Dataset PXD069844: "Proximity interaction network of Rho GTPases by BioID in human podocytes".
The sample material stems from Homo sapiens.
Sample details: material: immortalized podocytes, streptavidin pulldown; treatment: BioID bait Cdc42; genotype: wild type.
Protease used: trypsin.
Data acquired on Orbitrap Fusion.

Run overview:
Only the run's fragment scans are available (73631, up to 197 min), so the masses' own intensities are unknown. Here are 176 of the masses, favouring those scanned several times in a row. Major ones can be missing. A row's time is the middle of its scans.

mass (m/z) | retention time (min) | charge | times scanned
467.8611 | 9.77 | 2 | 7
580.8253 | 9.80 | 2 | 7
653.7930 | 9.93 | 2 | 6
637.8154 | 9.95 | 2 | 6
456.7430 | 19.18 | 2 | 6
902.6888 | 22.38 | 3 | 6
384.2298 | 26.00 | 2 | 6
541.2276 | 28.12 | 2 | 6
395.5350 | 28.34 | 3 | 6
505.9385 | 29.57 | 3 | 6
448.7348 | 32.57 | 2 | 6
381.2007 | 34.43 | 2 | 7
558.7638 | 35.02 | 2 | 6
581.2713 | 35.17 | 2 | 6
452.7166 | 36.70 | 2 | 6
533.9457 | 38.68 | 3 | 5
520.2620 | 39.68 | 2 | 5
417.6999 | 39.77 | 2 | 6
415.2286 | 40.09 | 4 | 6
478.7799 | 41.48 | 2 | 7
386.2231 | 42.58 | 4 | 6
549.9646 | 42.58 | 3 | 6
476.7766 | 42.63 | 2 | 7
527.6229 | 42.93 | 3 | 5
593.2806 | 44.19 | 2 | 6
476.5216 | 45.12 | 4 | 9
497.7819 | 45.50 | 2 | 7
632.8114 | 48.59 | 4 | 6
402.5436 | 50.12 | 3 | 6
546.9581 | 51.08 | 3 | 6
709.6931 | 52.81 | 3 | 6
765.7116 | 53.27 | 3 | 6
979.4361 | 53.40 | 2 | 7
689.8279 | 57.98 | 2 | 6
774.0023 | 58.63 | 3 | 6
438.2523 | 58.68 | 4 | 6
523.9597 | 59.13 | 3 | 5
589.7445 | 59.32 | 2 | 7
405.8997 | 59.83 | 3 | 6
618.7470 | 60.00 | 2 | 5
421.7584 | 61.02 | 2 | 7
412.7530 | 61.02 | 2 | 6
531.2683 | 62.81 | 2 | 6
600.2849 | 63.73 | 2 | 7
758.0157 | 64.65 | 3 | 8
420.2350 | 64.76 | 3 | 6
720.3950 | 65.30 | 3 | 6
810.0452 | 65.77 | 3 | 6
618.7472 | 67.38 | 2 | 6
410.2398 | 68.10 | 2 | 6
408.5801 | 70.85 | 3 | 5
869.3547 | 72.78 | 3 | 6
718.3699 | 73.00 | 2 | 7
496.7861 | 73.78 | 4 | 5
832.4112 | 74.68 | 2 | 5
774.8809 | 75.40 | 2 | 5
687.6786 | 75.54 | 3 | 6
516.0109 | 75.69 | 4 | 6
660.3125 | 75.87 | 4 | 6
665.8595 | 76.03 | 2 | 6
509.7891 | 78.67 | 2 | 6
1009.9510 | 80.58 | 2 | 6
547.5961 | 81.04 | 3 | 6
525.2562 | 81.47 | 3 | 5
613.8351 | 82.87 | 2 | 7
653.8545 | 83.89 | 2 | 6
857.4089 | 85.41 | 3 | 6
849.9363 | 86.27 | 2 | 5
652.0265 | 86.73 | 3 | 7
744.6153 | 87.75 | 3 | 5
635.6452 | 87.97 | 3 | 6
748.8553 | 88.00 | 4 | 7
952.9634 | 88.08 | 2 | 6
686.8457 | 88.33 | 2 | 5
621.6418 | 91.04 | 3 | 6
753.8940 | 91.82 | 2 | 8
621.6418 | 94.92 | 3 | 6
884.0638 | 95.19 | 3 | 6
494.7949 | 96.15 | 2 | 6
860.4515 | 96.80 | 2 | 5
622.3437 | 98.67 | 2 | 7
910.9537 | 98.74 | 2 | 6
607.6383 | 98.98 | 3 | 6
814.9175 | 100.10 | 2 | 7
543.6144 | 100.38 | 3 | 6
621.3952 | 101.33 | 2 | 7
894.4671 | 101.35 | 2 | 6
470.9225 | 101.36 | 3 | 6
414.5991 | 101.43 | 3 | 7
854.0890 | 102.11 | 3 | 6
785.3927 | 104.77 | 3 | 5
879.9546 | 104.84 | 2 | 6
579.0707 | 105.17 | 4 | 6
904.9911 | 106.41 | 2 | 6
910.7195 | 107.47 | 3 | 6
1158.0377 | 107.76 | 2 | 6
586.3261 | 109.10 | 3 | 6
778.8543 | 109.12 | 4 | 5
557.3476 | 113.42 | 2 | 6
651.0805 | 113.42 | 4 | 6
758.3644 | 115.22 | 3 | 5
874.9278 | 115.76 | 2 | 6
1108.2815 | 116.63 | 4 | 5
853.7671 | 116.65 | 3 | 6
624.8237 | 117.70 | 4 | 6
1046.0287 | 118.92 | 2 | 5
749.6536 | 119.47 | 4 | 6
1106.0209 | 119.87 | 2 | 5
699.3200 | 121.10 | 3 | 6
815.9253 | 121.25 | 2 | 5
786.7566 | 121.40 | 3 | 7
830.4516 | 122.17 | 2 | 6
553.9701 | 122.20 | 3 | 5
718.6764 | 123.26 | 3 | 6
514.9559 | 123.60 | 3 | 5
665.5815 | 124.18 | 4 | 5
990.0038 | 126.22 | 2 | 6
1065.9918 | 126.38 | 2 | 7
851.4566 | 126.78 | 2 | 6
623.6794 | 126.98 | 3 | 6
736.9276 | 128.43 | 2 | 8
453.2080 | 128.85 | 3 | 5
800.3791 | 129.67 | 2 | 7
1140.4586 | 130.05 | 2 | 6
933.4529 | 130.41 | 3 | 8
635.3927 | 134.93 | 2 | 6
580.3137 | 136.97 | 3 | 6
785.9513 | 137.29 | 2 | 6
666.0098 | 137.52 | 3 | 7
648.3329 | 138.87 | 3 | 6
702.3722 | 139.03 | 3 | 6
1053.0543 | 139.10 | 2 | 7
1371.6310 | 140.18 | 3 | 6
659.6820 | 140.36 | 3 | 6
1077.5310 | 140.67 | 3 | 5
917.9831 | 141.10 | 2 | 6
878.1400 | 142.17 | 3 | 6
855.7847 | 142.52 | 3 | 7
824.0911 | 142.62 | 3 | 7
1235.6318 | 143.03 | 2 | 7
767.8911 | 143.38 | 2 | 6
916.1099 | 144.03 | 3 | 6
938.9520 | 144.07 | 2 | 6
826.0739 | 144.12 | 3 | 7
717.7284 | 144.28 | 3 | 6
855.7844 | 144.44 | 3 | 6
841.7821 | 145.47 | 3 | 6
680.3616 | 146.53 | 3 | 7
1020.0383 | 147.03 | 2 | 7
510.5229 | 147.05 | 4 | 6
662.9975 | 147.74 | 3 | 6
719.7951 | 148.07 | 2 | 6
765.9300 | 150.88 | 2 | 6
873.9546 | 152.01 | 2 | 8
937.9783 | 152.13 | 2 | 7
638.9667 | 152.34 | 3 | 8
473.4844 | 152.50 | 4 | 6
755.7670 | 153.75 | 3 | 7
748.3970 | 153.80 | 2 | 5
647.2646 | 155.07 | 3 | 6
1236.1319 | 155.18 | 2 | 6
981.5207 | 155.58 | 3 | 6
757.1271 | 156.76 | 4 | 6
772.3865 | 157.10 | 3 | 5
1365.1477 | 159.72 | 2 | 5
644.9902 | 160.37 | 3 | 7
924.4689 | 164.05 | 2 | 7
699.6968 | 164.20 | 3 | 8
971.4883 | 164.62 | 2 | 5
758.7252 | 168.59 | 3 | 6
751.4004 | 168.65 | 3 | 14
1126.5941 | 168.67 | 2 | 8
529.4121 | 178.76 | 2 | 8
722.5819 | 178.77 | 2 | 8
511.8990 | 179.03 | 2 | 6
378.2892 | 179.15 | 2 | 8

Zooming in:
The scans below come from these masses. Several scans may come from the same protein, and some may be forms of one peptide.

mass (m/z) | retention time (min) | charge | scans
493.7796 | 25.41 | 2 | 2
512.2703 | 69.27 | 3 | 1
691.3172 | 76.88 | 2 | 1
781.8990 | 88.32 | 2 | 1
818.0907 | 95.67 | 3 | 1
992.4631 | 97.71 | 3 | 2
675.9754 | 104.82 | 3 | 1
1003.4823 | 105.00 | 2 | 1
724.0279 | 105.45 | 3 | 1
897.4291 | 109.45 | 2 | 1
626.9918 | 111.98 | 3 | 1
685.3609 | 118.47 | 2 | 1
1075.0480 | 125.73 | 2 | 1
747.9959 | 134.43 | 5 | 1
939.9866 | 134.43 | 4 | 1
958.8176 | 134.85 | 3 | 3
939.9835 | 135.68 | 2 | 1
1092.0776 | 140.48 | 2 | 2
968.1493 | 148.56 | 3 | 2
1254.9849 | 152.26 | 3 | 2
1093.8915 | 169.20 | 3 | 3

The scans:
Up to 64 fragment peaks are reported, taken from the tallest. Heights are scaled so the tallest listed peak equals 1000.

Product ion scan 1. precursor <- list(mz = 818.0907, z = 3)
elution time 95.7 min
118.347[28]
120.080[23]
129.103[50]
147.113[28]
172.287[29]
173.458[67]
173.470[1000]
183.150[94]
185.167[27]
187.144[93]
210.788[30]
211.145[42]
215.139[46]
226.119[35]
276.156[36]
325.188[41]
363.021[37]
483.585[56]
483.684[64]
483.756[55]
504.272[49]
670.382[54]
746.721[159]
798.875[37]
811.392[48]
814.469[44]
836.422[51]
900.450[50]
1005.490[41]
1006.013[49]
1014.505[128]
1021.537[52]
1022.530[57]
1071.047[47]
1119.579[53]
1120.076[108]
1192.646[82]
Annotated peaks: 147.113: y1, 276.156: y2, 504.272: y4, 836.422: y15^2, 900.450: y16^2, 1014.505: y18^2, 1071.047: y19^2, 1119.579: y20^2, 746.721: y20^3, 215.139: b2, 129.103: y1-H2O, 1005.490: y18-H2O^2, 187.144: a2, 1120.076: y20^2 isotope
Possible sequences:
- ITPLS[+27.9949]LQTQGSSHETLNIVEEK - 0.35

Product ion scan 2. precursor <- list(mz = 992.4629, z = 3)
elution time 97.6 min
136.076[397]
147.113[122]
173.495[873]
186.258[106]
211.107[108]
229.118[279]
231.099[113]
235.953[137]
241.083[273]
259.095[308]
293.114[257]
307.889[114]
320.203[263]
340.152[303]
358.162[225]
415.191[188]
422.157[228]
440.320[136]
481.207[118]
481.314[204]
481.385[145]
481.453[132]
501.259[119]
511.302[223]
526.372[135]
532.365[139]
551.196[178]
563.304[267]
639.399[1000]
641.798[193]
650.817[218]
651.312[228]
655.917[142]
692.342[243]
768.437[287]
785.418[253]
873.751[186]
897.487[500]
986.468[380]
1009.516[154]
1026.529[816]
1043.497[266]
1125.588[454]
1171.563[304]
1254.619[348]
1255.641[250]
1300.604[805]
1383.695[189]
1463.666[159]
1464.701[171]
Annotated peaks: 147.113: y1, 639.399: y6, 320.203: y6^2, 768.437: y7, 897.487: y8, 1026.529: y9, 1125.588: y10, 563.304: y10^2, 1254.619: y11, 1383.695: y12, 692.342: y12^2, 229.118: b2, 358.162: b3, 785.418: b7, 1043.497: b9, 1171.563: b10, 1300.604: b11, 650.817: b11^2, 1463.666: b12, 211.107: b2-H2O, 340.152: b3-H2O, 641.798: b11-H2O^2, 986.468: precursor-H2O^3, 231.099: internal TE, 241.083: internal EE-H2O, 259.095: internal EE, 293.114: internal EY, 422.157: internal EYE, 551.196: internal EYEE, 136.076: Y immonium
Possible sequences:
- [+27.9949]-VTEGTIREEQEYEEEVEEEPRPAAK - 0.90

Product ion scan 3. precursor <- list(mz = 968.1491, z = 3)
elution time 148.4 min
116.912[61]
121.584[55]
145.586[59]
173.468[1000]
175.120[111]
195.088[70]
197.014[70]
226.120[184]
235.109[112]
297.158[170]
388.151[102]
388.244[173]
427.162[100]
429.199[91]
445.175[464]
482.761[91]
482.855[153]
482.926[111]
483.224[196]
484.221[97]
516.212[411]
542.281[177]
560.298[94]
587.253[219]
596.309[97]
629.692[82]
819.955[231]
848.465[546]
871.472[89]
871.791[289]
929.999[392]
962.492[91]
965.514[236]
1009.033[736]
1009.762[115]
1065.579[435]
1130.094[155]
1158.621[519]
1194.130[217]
Annotated peaks: 175.120: y1, 388.244: y3, 560.298: y5, 819.955: y16^2, 848.465: y17^2, 929.999: y18^2, 965.514: y19^2, 1009.033: y20^2, 1065.579: y21^2, 1130.094: y22^2, 1158.621: y23^2, 1194.130: y24^2, 388.151: b3, 445.175: b4, 516.212: b5, 587.253: b6, 542.281: y5-H2O, 427.162: b4-H2O, 962.492: precursor-NH3^3, 226.120: internal PGA, 235.109: internal AY, 297.158: internal PGAA, 483.224: internal PGAAGE
Possible sequences:
- [+27.9949]-DFPGAAGEISAYGPGLVSIAVVQDGDGRR - 0.90

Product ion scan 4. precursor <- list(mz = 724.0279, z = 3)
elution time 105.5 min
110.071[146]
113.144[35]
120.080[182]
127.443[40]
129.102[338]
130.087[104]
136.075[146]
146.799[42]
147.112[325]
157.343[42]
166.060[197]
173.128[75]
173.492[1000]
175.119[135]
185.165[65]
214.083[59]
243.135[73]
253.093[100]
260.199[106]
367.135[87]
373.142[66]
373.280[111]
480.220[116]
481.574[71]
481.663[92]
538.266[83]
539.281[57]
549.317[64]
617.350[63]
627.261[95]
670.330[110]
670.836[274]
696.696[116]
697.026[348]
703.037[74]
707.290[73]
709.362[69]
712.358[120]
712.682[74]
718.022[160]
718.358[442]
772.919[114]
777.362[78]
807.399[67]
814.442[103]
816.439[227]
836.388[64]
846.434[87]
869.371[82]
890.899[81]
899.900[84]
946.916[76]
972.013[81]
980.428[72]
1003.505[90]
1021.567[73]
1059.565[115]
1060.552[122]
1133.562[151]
Annotated peaks: 147.112: y1, 260.199: y2, 373.280: y3, 617.350: y5, 816.439: y7, 1059.565: y9, 166.060: b1, 253.093: b2, 367.135: b3, 480.220: b4, 627.261: b5, 869.371: b7, 777.362: b13^2, 129.102: y1-H2O, 130.087: y1-NH3, 890.899: b15-NH3^2, 718.022: precursor-H2O^3, 718.358: precursor-NH3^3, 110.071: H immonium
Possible sequences:
- [+27.9949]-HSNLM[+15.9949]LEELDKAQEDILK - 0.80

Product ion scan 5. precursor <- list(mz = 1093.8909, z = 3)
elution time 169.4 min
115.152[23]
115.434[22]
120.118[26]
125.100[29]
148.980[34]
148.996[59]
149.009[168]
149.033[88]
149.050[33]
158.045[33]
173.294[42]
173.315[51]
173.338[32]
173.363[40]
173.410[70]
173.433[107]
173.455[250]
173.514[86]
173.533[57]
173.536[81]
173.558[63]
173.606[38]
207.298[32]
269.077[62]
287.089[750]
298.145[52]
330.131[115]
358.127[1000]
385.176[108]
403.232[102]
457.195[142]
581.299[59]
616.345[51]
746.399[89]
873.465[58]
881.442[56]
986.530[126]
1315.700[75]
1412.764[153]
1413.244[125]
Annotated peaks: 173.606: y3^2, 403.232: y4, 616.345: y6, 986.530: y9, 1315.700: y12, 158.045: b1, 287.089: b2, 358.127: b3, 457.195: b4, 269.077: b2-H2O, 330.131: a3, 385.176: internal PEAS, 581.299: internal PEASPV
Possible sequences:
- [+27.9949]-EEAVPEASPVTQAGASVITVETVIQENVGAQK - 0.40

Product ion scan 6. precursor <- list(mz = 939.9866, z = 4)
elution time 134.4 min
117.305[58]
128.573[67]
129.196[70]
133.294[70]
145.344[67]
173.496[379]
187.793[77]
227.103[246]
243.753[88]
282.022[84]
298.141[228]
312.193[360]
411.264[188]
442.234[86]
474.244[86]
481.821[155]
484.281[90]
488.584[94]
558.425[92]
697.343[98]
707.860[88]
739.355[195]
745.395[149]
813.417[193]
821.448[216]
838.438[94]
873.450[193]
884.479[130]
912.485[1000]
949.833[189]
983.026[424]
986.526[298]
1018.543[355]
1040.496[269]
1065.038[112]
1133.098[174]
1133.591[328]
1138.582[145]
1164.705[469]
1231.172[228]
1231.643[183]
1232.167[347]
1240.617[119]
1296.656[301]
Annotated peaks: 745.395: y7, 873.450: y8, 986.526: y9, 983.026: y19^2, 1018.543: y20^2, 1133.098: y22^2, 813.417: b7, 912.485: b8, 1138.582: b10, 1296.656: b12, 227.103: internal PE, 298.141: internal PEA, 1133.591: y22^2 isotope
Possible sequences:
- VVEREEAVPEASPVTQAGASVITVETVIQENVGAQK with a sodium ion in place of a proton (+21.982 Da); the site is not settled - 0.40

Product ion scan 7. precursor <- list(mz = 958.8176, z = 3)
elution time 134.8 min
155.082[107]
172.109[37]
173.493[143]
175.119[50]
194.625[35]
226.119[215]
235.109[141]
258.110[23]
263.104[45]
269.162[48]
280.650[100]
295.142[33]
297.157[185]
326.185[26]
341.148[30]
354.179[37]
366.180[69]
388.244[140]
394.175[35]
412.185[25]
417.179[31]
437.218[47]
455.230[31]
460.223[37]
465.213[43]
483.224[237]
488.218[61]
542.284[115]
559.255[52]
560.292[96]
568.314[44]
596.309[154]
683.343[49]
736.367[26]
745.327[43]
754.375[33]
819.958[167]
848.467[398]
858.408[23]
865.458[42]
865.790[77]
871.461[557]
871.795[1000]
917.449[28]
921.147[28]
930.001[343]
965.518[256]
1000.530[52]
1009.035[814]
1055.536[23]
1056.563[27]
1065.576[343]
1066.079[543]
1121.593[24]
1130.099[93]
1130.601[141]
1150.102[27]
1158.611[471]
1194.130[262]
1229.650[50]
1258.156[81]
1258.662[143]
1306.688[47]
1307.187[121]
Relative to scan 3, the neutral mass is about 27.99 Da lighter. Shared peaks include that scan's y17^2, y18^2, y19^2, y20^2, y21^2, y22^2, y23^2 and y24^2. Shifted by that mass: that scan's b4 to 417.179, b5 to 488.218, b6 to 559.255.
Annotated peaks: 175.119: y1, 388.244: y3, 194.625: y3^2, 560.292: y5, 280.650: y5^2, 819.958: y16^2, 848.467: y17^2, 930.001: y18^2, 965.518: y19^2, 1009.035: y20^2, 1065.576: y21^2, 1130.099: y22^2, 1158.611: y23^2, 1194.130: y24^2, 1229.650: y25^2, 1258.156: y26^2, 1306.688: y27^2, 871.461: y27^3, 263.104: b2, 417.179: b4, 488.218: b5, 559.255: b6, 745.327: b8, 858.408: b9, 542.284: y5-H2O, 1055.536: y10-NH3, 1000.530: y20-NH3^2, 1056.563: y21-H2O^2, 1121.593: y22-NH3^2, 1150.102: y23-NH3^2, 235.109: a2, 460.223: a5, 155.082: internal PG, 226.119: internal PGA, 258.110: internal AGE, 297.157: internal PGAA, 354.179: internal PGAAG, 483.224: internal PGAAGE, 871.795: y27^3 isotope, 1066.079: y21^2 isotope, 1130.601: y22^2 isotope, 1258.662: y26^2 isotope, 1307.187: y27^2 isotope
Possible sequences:
- DFPGAAGEISAYGPGLVSIAVVQDGDGRR - 0.99

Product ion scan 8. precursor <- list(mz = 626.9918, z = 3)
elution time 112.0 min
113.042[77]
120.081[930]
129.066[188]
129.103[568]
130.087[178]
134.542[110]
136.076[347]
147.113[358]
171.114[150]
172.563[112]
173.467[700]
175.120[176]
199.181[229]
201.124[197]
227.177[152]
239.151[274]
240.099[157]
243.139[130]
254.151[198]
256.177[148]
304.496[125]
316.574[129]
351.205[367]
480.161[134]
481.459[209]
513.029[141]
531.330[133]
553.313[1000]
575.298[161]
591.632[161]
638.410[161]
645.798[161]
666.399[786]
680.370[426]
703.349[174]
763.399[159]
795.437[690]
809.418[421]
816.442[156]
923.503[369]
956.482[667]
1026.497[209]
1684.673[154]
Annotated peaks: 147.113: y1, 351.205: y3, 680.370: y6, 809.418: y7, 956.482: y8, 256.177: b2, 553.313: b5, 666.399: b6, 795.437: b7, 923.503: b8, 129.103: y1-H2O, 130.087: y1-NH3, 239.151: b2-NH3, 120.081: b2-NH3^2, 171.114: internal IG
Possible sequences:
- VRPAELEQFES[+27.9949]TIGFK - 0.65
- VRPAELEQFEST[+27.9949]IGFK - 0.25

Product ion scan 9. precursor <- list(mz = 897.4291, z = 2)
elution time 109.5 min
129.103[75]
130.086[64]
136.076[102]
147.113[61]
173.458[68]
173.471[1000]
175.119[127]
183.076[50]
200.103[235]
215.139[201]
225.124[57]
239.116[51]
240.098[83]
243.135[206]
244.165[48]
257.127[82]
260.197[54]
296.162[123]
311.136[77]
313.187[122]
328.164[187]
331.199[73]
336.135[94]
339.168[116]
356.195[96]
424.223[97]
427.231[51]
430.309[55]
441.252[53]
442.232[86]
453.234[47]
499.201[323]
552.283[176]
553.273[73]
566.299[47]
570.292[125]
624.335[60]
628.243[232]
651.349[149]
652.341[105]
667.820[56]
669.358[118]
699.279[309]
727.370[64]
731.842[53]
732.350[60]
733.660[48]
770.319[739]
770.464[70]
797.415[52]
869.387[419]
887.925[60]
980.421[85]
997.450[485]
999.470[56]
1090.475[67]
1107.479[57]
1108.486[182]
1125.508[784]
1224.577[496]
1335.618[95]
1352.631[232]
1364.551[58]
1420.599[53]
Annotated peaks: 175.119: y1, 336.135: y2, 499.201: y3, 628.243: y4, 699.279: y5, 770.319: y6, 869.387: y7, 997.450: y8, 1125.508: y9, 1224.577: y10, 1352.631: y11, 243.135: b2, 442.232: b4, 570.292: b5, 669.358: b6, 797.415: b7, 980.421: y8-NH3, 1108.486: y9-NH3, 1335.618: y11-NH3, 667.820: y11-H2O^2, 731.842: y12-H2O^2, 225.124: b2-H2O, 296.162: b3-H2O, 424.223: b4-H2O, 552.283: b5-H2O, 651.349: b6-H2O, 652.341: b6-NH3, 215.139: a2, 200.103: internal AQ, 257.127: internal QQ, 313.187: internal LAQ, 328.164: internal AQQ, 356.195: internal QQV, 427.231: internal AQQV, 136.076: Y immonium
Possible sequences:
- ELAQQVQQVAAEYC[+58.0055]R - 0.99

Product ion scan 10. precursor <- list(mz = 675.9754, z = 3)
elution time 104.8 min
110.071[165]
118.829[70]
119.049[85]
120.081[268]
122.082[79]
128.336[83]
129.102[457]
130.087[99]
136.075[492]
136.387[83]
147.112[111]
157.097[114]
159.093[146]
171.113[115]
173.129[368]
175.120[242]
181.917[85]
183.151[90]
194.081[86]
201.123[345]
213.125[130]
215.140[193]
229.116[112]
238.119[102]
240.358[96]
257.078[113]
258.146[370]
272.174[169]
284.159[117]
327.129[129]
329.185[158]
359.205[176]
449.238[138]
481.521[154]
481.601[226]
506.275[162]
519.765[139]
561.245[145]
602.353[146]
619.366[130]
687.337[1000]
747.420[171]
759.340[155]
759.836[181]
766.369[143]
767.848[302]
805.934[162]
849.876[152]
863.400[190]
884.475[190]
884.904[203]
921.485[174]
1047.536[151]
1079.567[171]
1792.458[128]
Annotated peaks: 175.120: y1, 272.174: y2, 359.205: y3, 506.275: y4, 619.366: y5, 747.420: y6, 884.475: y7, 1047.536: y8, 687.337: y11^2, 767.848: y12^2, 884.904: y14^2, 258.146: b3, 329.185: b4, 759.340: y12-NH3^2, 171.113: internal GL, 327.129: internal PND, 110.071: H immonium, 120.081: F immonium, 136.075: Y immonium, 759.836: y12-NH3^2 isotope
Possible sequences:
- SGLAYC[+58.0055]PNDYHQLFSPR - 0.99

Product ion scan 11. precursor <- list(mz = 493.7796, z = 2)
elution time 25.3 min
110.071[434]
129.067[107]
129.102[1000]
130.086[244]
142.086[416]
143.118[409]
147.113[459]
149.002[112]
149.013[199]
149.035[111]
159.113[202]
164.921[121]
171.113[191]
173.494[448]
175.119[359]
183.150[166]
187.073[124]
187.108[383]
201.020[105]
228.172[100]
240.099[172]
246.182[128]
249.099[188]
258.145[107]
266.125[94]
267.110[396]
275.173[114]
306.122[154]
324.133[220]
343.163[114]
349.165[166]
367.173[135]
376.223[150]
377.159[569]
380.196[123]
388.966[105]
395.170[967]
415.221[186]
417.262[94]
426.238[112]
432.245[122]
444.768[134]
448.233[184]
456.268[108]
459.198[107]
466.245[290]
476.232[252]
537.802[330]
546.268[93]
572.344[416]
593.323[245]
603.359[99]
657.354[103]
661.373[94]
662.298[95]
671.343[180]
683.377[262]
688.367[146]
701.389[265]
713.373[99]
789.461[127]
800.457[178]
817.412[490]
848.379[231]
Annotated peaks: 147.113: y1, 275.173: y2, 376.223: y3, 572.344: y5, 701.389: y6, 800.457: y7, 415.221: b3, 129.102: y1-H2O, 130.086: y1-NH3, 258.145: y2-NH3, 683.377: y6-H2O, 159.113: a1
Possible sequences:
- K[+58.0055]VEPVTQK - 0.75

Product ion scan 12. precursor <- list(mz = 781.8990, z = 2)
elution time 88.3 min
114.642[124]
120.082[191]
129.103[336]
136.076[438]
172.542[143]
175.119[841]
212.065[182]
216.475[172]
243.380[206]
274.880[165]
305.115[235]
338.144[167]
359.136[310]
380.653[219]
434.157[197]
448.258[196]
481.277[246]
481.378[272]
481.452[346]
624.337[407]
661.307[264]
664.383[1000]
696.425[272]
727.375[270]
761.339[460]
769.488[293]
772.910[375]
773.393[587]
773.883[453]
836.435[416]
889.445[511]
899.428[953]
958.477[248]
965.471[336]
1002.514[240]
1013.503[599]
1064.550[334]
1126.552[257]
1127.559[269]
Annotated peaks: 175.119: y1, 664.383: y5, 836.435: y7, 965.471: y8, 1064.550: y9, 727.375: b6, 899.428: b8, 1126.552: b10, 212.065: b2-H2O, 773.393: precursor-NH3^2, 136.076: Y immonium, 1127.559: b10 isotope
Possible sequences:
- [+27.9949]-NSLRVEGDNIYVR - 0.70
- NS[+27.9949]LRVEGDNIYVR - 0.10

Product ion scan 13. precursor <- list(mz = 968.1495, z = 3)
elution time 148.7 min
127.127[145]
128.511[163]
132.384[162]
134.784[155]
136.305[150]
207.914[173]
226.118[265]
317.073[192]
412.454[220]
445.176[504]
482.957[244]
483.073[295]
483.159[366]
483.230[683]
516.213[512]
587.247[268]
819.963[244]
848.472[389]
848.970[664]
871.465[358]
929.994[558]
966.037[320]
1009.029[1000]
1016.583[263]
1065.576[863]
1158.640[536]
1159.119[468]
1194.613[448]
Annotated peaks: 819.963: y16^2, 848.472: y17^2, 929.994: y18^2, 1009.029: y20^2, 1065.576: y21^2, 445.176: b4, 516.213: b5, 587.247: b6, 226.118: internal PGA, 848.970: y17^2 isotope
Possible sequences:
- [+27.9949]-DFPGAAGEISAYGPGLVSIAVVQDGDGRR - 0.40

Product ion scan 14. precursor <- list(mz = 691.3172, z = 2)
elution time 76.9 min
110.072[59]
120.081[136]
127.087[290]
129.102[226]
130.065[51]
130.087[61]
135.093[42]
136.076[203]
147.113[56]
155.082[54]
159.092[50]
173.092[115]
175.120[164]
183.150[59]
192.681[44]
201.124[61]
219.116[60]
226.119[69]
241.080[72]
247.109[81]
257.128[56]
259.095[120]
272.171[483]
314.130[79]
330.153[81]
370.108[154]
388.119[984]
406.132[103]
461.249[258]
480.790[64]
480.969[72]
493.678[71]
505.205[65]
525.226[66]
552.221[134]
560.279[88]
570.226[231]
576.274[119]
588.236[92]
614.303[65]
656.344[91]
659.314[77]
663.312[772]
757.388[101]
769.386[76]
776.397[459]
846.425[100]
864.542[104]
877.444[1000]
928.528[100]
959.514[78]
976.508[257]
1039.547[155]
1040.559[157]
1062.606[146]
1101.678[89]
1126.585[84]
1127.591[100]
Annotated peaks: 175.120: y1, 461.249: y4, 576.274: y5, 663.312: y6, 776.397: y7, 877.444: y8, 976.508: y9, 259.095: b2, 406.132: b3, 505.205: b4, 241.080: b2-H2O, 388.119: b3-H2O, 588.236: b5-H2O, 201.124: internal VT
Possible sequences:
- [+27.9949]-TEM[+15.9949]VTISDASQR - 0.70
- T[+27.9949]EM[+15.9949]VTISDASQR - 0.15

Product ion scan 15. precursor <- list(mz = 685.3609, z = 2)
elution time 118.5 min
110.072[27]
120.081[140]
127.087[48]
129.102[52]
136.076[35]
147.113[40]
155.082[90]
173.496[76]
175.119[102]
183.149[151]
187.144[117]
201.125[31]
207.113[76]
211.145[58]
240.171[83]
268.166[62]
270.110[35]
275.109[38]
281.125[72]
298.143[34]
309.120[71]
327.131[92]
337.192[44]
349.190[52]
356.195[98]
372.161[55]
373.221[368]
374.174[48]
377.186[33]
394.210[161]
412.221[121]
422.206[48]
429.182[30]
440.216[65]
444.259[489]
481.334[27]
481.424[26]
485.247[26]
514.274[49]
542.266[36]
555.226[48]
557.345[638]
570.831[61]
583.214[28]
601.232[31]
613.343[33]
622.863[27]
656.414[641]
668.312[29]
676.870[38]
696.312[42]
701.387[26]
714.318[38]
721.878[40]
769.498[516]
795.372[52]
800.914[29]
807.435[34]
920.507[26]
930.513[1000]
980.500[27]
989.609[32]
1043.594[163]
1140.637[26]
Annotated peaks: 175.119: y1, 373.221: y3, 444.259: y4, 557.345: y5, 656.414: y6, 769.498: y7, 930.513: y8, 1043.594: y9, 570.831: y10^2, 327.131: b4, 440.216: b5, 601.232: b6, 714.318: b7, 356.195: y3-NH3, 309.120: b4-H2O, 422.206: b5-H2O, 696.312: b7-H2O, 795.372: b8-H2O, 412.221: a5, 127.087: internal GP-CO, 155.082: internal GP, 183.149: internal PI-CO, 211.145: internal PI, 268.166: internal GPI, 270.110: internal DGP, 275.109: internal IC[+58.0055], 372.161: internal PIC[+58.0055], 374.174: internal C[+58.0055]LV, 429.182: internal GPIC[+58.0055], 485.247: internal PIC[+58.0055]L
Possible sequences:
- GDGPIC[+58.0055]LVLAPTR - 0.99

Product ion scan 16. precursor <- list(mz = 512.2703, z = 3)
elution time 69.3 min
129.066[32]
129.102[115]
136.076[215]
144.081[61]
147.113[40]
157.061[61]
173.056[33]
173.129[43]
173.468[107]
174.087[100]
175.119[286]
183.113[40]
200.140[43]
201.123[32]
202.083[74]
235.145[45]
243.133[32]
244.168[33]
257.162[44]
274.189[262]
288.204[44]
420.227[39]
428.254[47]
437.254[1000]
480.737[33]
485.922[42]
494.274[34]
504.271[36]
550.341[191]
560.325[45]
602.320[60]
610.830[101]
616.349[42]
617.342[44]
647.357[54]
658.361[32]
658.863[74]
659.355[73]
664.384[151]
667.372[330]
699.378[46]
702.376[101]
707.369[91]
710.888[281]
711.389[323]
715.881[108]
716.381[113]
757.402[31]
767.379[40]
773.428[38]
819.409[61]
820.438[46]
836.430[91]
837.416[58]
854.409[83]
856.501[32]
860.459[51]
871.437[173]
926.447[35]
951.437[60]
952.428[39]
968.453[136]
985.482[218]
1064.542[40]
Annotated peaks: 175.119: y1, 274.189: y2, 437.254: y3, 550.341: y4, 664.384: y5, 836.430: y7, 1064.542: y9, 610.830: y10^2, 667.372: y11^2, 710.888: y12^2, 202.083: b2, 699.378: b6, 871.437: b8, 985.482: b9, 257.162: y2-NH3, 420.227: y3-NH3, 647.357: y5-NH3, 819.409: y7-NH3, 602.320: y10-NH3^2, 658.361: y11-H2O^2, 658.863: y11-NH3^2, 702.376: y12-NH3^2, 854.409: b8-NH3, 968.453: b9-NH3, 174.087: a2, 173.056: internal GD, 173.129: internal SL-CO, 183.113: internal SL-H2O, 201.123: internal SL, 136.076: Y immonium, 711.389: y12^2 isotope
Possible sequences:
- NSLRVEGDNIYVR - 0.99

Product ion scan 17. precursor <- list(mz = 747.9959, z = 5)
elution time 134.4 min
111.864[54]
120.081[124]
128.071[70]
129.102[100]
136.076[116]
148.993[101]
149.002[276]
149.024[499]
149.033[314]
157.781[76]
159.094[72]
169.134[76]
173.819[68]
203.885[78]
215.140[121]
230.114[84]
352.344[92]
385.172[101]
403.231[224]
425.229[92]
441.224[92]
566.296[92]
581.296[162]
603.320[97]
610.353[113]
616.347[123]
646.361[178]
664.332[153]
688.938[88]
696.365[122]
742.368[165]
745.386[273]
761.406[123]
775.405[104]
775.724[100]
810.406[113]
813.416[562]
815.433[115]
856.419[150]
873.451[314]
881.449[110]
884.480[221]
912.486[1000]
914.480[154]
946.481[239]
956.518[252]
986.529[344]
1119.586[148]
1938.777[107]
Annotated peaks: 403.231: y4, 616.347: y6, 745.386: y7, 873.451: y8, 986.529: y9, 742.368: b6, 813.416: b7, 912.486: b8, 129.102: y1-H2O, 856.419: y8-NH3, 385.172: internal PEAS, 581.296: internal PEASPV
Possible sequences:
- VVEREEAVPEASPVTQAGASVITVETVIQENVGAQK picked at isotope +1 - 0.60

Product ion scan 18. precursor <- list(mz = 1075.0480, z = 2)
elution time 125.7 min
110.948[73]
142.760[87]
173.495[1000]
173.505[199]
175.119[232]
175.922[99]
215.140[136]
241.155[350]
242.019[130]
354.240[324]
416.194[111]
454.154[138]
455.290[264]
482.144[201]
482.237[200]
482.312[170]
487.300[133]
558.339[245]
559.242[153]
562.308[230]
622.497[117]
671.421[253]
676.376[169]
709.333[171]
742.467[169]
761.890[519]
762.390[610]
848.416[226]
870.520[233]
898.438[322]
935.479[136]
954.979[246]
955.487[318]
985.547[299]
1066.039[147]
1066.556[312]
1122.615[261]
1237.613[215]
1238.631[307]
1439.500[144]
Annotated peaks: 175.119: y1, 487.300: y4, 558.339: y5, 671.421: y6, 742.467: y7, 870.520: y8, 985.547: y9, 1122.615: y10, 1237.613: y11, 761.890: y14^2, 898.438: y17^2, 954.979: y18^2, 241.155: b2, 354.240: b3, 455.290: b4, 1066.039: precursor-H2O^2, 1066.556: precursor-NH3^2, 215.140: internal IT, 762.390: y14^2 isotope, 955.487: y18^2 isotope
Possible sequences:
- [+27.9949]-IVITGDGDIDHDQALAQAIR - 0.90

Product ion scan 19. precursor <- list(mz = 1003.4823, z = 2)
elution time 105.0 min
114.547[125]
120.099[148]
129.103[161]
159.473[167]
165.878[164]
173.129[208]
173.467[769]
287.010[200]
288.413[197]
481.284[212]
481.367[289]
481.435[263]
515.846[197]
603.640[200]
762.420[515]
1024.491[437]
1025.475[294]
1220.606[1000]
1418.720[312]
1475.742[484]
Annotated peaks: 762.420: y6, 1024.491: y8, 1220.606: y10, 1418.720: y12, 1475.742: y13, 173.129: a2
Possible sequences:
- TVDSQGPTPVC[+58.0055]TPTFLER - 0.90

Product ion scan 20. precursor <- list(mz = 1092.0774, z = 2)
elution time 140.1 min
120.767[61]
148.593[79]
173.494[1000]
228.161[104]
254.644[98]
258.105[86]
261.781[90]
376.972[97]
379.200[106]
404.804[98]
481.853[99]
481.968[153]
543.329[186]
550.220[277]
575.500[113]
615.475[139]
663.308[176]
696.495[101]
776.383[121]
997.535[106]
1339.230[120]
Annotated peaks: 543.329: y5, 550.220: b4, 663.308: b5, 776.383: b6
Possible sequences:
- [+27.9949]-TYQELLVNQNPIAQPLASR - 0.40

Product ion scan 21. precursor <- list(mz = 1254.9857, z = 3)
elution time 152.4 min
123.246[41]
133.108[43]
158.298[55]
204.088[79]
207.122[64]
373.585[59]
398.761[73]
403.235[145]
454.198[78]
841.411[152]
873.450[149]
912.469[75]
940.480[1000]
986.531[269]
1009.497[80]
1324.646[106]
Annotated peaks: 403.235: y4, 873.450: y8, 986.531: y9, 841.411: b7, 940.480: b8, 1324.646: b12, 1009.497: b20-H2O^2
Possible sequences:
- [+27.9949]-VVEREEAVPEASPVTQAGASVITVETVIQENVGAQK - 0.35

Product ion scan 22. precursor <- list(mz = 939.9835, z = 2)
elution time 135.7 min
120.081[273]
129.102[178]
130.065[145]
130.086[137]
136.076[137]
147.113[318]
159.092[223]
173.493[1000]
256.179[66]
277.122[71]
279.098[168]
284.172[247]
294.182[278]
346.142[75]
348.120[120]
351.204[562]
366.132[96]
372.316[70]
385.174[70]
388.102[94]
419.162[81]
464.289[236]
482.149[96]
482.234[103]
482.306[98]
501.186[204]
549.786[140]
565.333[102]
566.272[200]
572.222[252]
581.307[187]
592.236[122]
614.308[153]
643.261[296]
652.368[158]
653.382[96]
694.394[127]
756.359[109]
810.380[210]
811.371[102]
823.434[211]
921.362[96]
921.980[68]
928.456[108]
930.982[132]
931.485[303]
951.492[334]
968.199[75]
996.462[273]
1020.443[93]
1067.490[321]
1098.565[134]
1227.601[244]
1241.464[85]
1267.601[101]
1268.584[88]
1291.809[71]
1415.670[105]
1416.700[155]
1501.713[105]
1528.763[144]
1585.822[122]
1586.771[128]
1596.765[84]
Annotated peaks: 147.113: y1, 294.182: y2, 351.204: y3, 464.289: y4, 565.333: y5, 652.368: y6, 284.172: b2, 581.307: b5, 694.394: b6, 823.434: b7, 951.492: b8, 1098.565: b9, 549.786: b9^2, 1227.601: b10, 614.308: b10^2, 1415.670: b12, 1528.763: b13, 129.102: y1-H2O, 130.086: y1-NH3, 256.179: a2, 930.982: precursor-H2O^2, 931.485: precursor-NH3^2, 277.122: internal FE, 120.081: F immonium
Possible sequences:
- [+27.9949]-VRPAELEQFESTIGFK - 0.40

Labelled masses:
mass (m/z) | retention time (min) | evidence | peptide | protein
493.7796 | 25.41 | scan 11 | K[+58.0055]VEPVTQK (uncertain) | EPB41L2, if the peptide is right
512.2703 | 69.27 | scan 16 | NSLRVEGDNIYVR | EPB41L2
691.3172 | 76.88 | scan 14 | [+27.9949]-TEM[+15.9949]VTISDASQR (site uncertain) | EPB41L2
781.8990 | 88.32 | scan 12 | [+27.9949]-NSLRVEGDNIYVR (site uncertain) | EPB41L2
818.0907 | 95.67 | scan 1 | ITPLS[+27.9949]LQTQGSSHETLNIVEEK (only a guess) | EPB41L2, if the peptide is right
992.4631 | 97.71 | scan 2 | [+27.9949]-VTEGTIREEQEYEEEVEEEPRPAAK | EPB41L2
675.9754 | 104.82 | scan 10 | SGLAYC[+58.0055]PNDYHQLFSPR | LPXN
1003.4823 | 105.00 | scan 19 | TVDSQGPTPVC[+58.0055]TPTFLER | NIFK
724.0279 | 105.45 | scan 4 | [+27.9949]-HSNLM[+15.9949]LEELDKAQEDILK (uncertain) | EPB41L2, if the peptide is right
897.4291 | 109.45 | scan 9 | ELAQQVQQVAAEYC[+58.0055]R | DDX5
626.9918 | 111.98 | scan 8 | VRPAELEQFES[+27.9949]TIGFK (site uncertain) | EPB41L2
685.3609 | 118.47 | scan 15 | GDGPIC[+58.0055]LVLAPTR | DDX5 (or a close relative)
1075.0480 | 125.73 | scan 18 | [+27.9949]-IVITGDGDIDHDQALAQAIR | EPB41L2
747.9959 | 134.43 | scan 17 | VVEREEAVPEASPVTQAGASVITVETVIQENVGAQK picked at isotope +1 (uncertain) | EPB41L2, if the peptide is right
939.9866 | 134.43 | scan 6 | VVEREEAVPEASPVTQAGASVITVETVIQENVGAQK with a sodium ion in place of a proton (+21.982 Da); the site is not settled (only a guess) | EPB41L2, if the peptide is right
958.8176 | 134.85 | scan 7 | DFPGAAGEISAYGPGLVSIAVVQDGDGRR | EPB41L2
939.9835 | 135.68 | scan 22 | [+27.9949]-VRPAELEQFESTIGFK (only a guess) | EPB41L2, if the peptide is right
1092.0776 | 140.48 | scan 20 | [+27.9949]-TYQELLVNQNPIAQPLASR (only a guess) | NHP2, if the peptide is right
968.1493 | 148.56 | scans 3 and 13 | [+27.9949]-DFPGAAGEISAYGPGLVSIAVVQDGDGRR | EPB41L2
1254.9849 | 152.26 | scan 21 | [+27.9949]-VVEREEAVPEASPVTQAGASVITVETVIQENVGAQK (only a guess) | EPB41L2, if the peptide is right
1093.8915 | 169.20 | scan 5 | [+27.9949]-EEAVPEASPVTQAGASVITVETVIQENVGAQK (only a guess) | EPB41L2, if the peptide is right

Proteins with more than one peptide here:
- Scans 2, 3, 7, 8, 12, 14, 16 and 18: 6 peptides of Band 4.1-like protein 2 (EPB41L2, O43491). These scans cover residues 459-474, 566-594, 613-625, 762-786, 875-886 and 958-977 of its 1005 residues. Scans 1, 4, 5, 6, 11, 13, 17, 21 and 22 may belong here too.
- Scans 9 and 15: 2 peptides of Probable ATP-dependent RNA helicase DDX5 (DDX5, P17844). These scans cover residues 165-192 of its 614 residues. 1 of the peptides could also come from a close relative.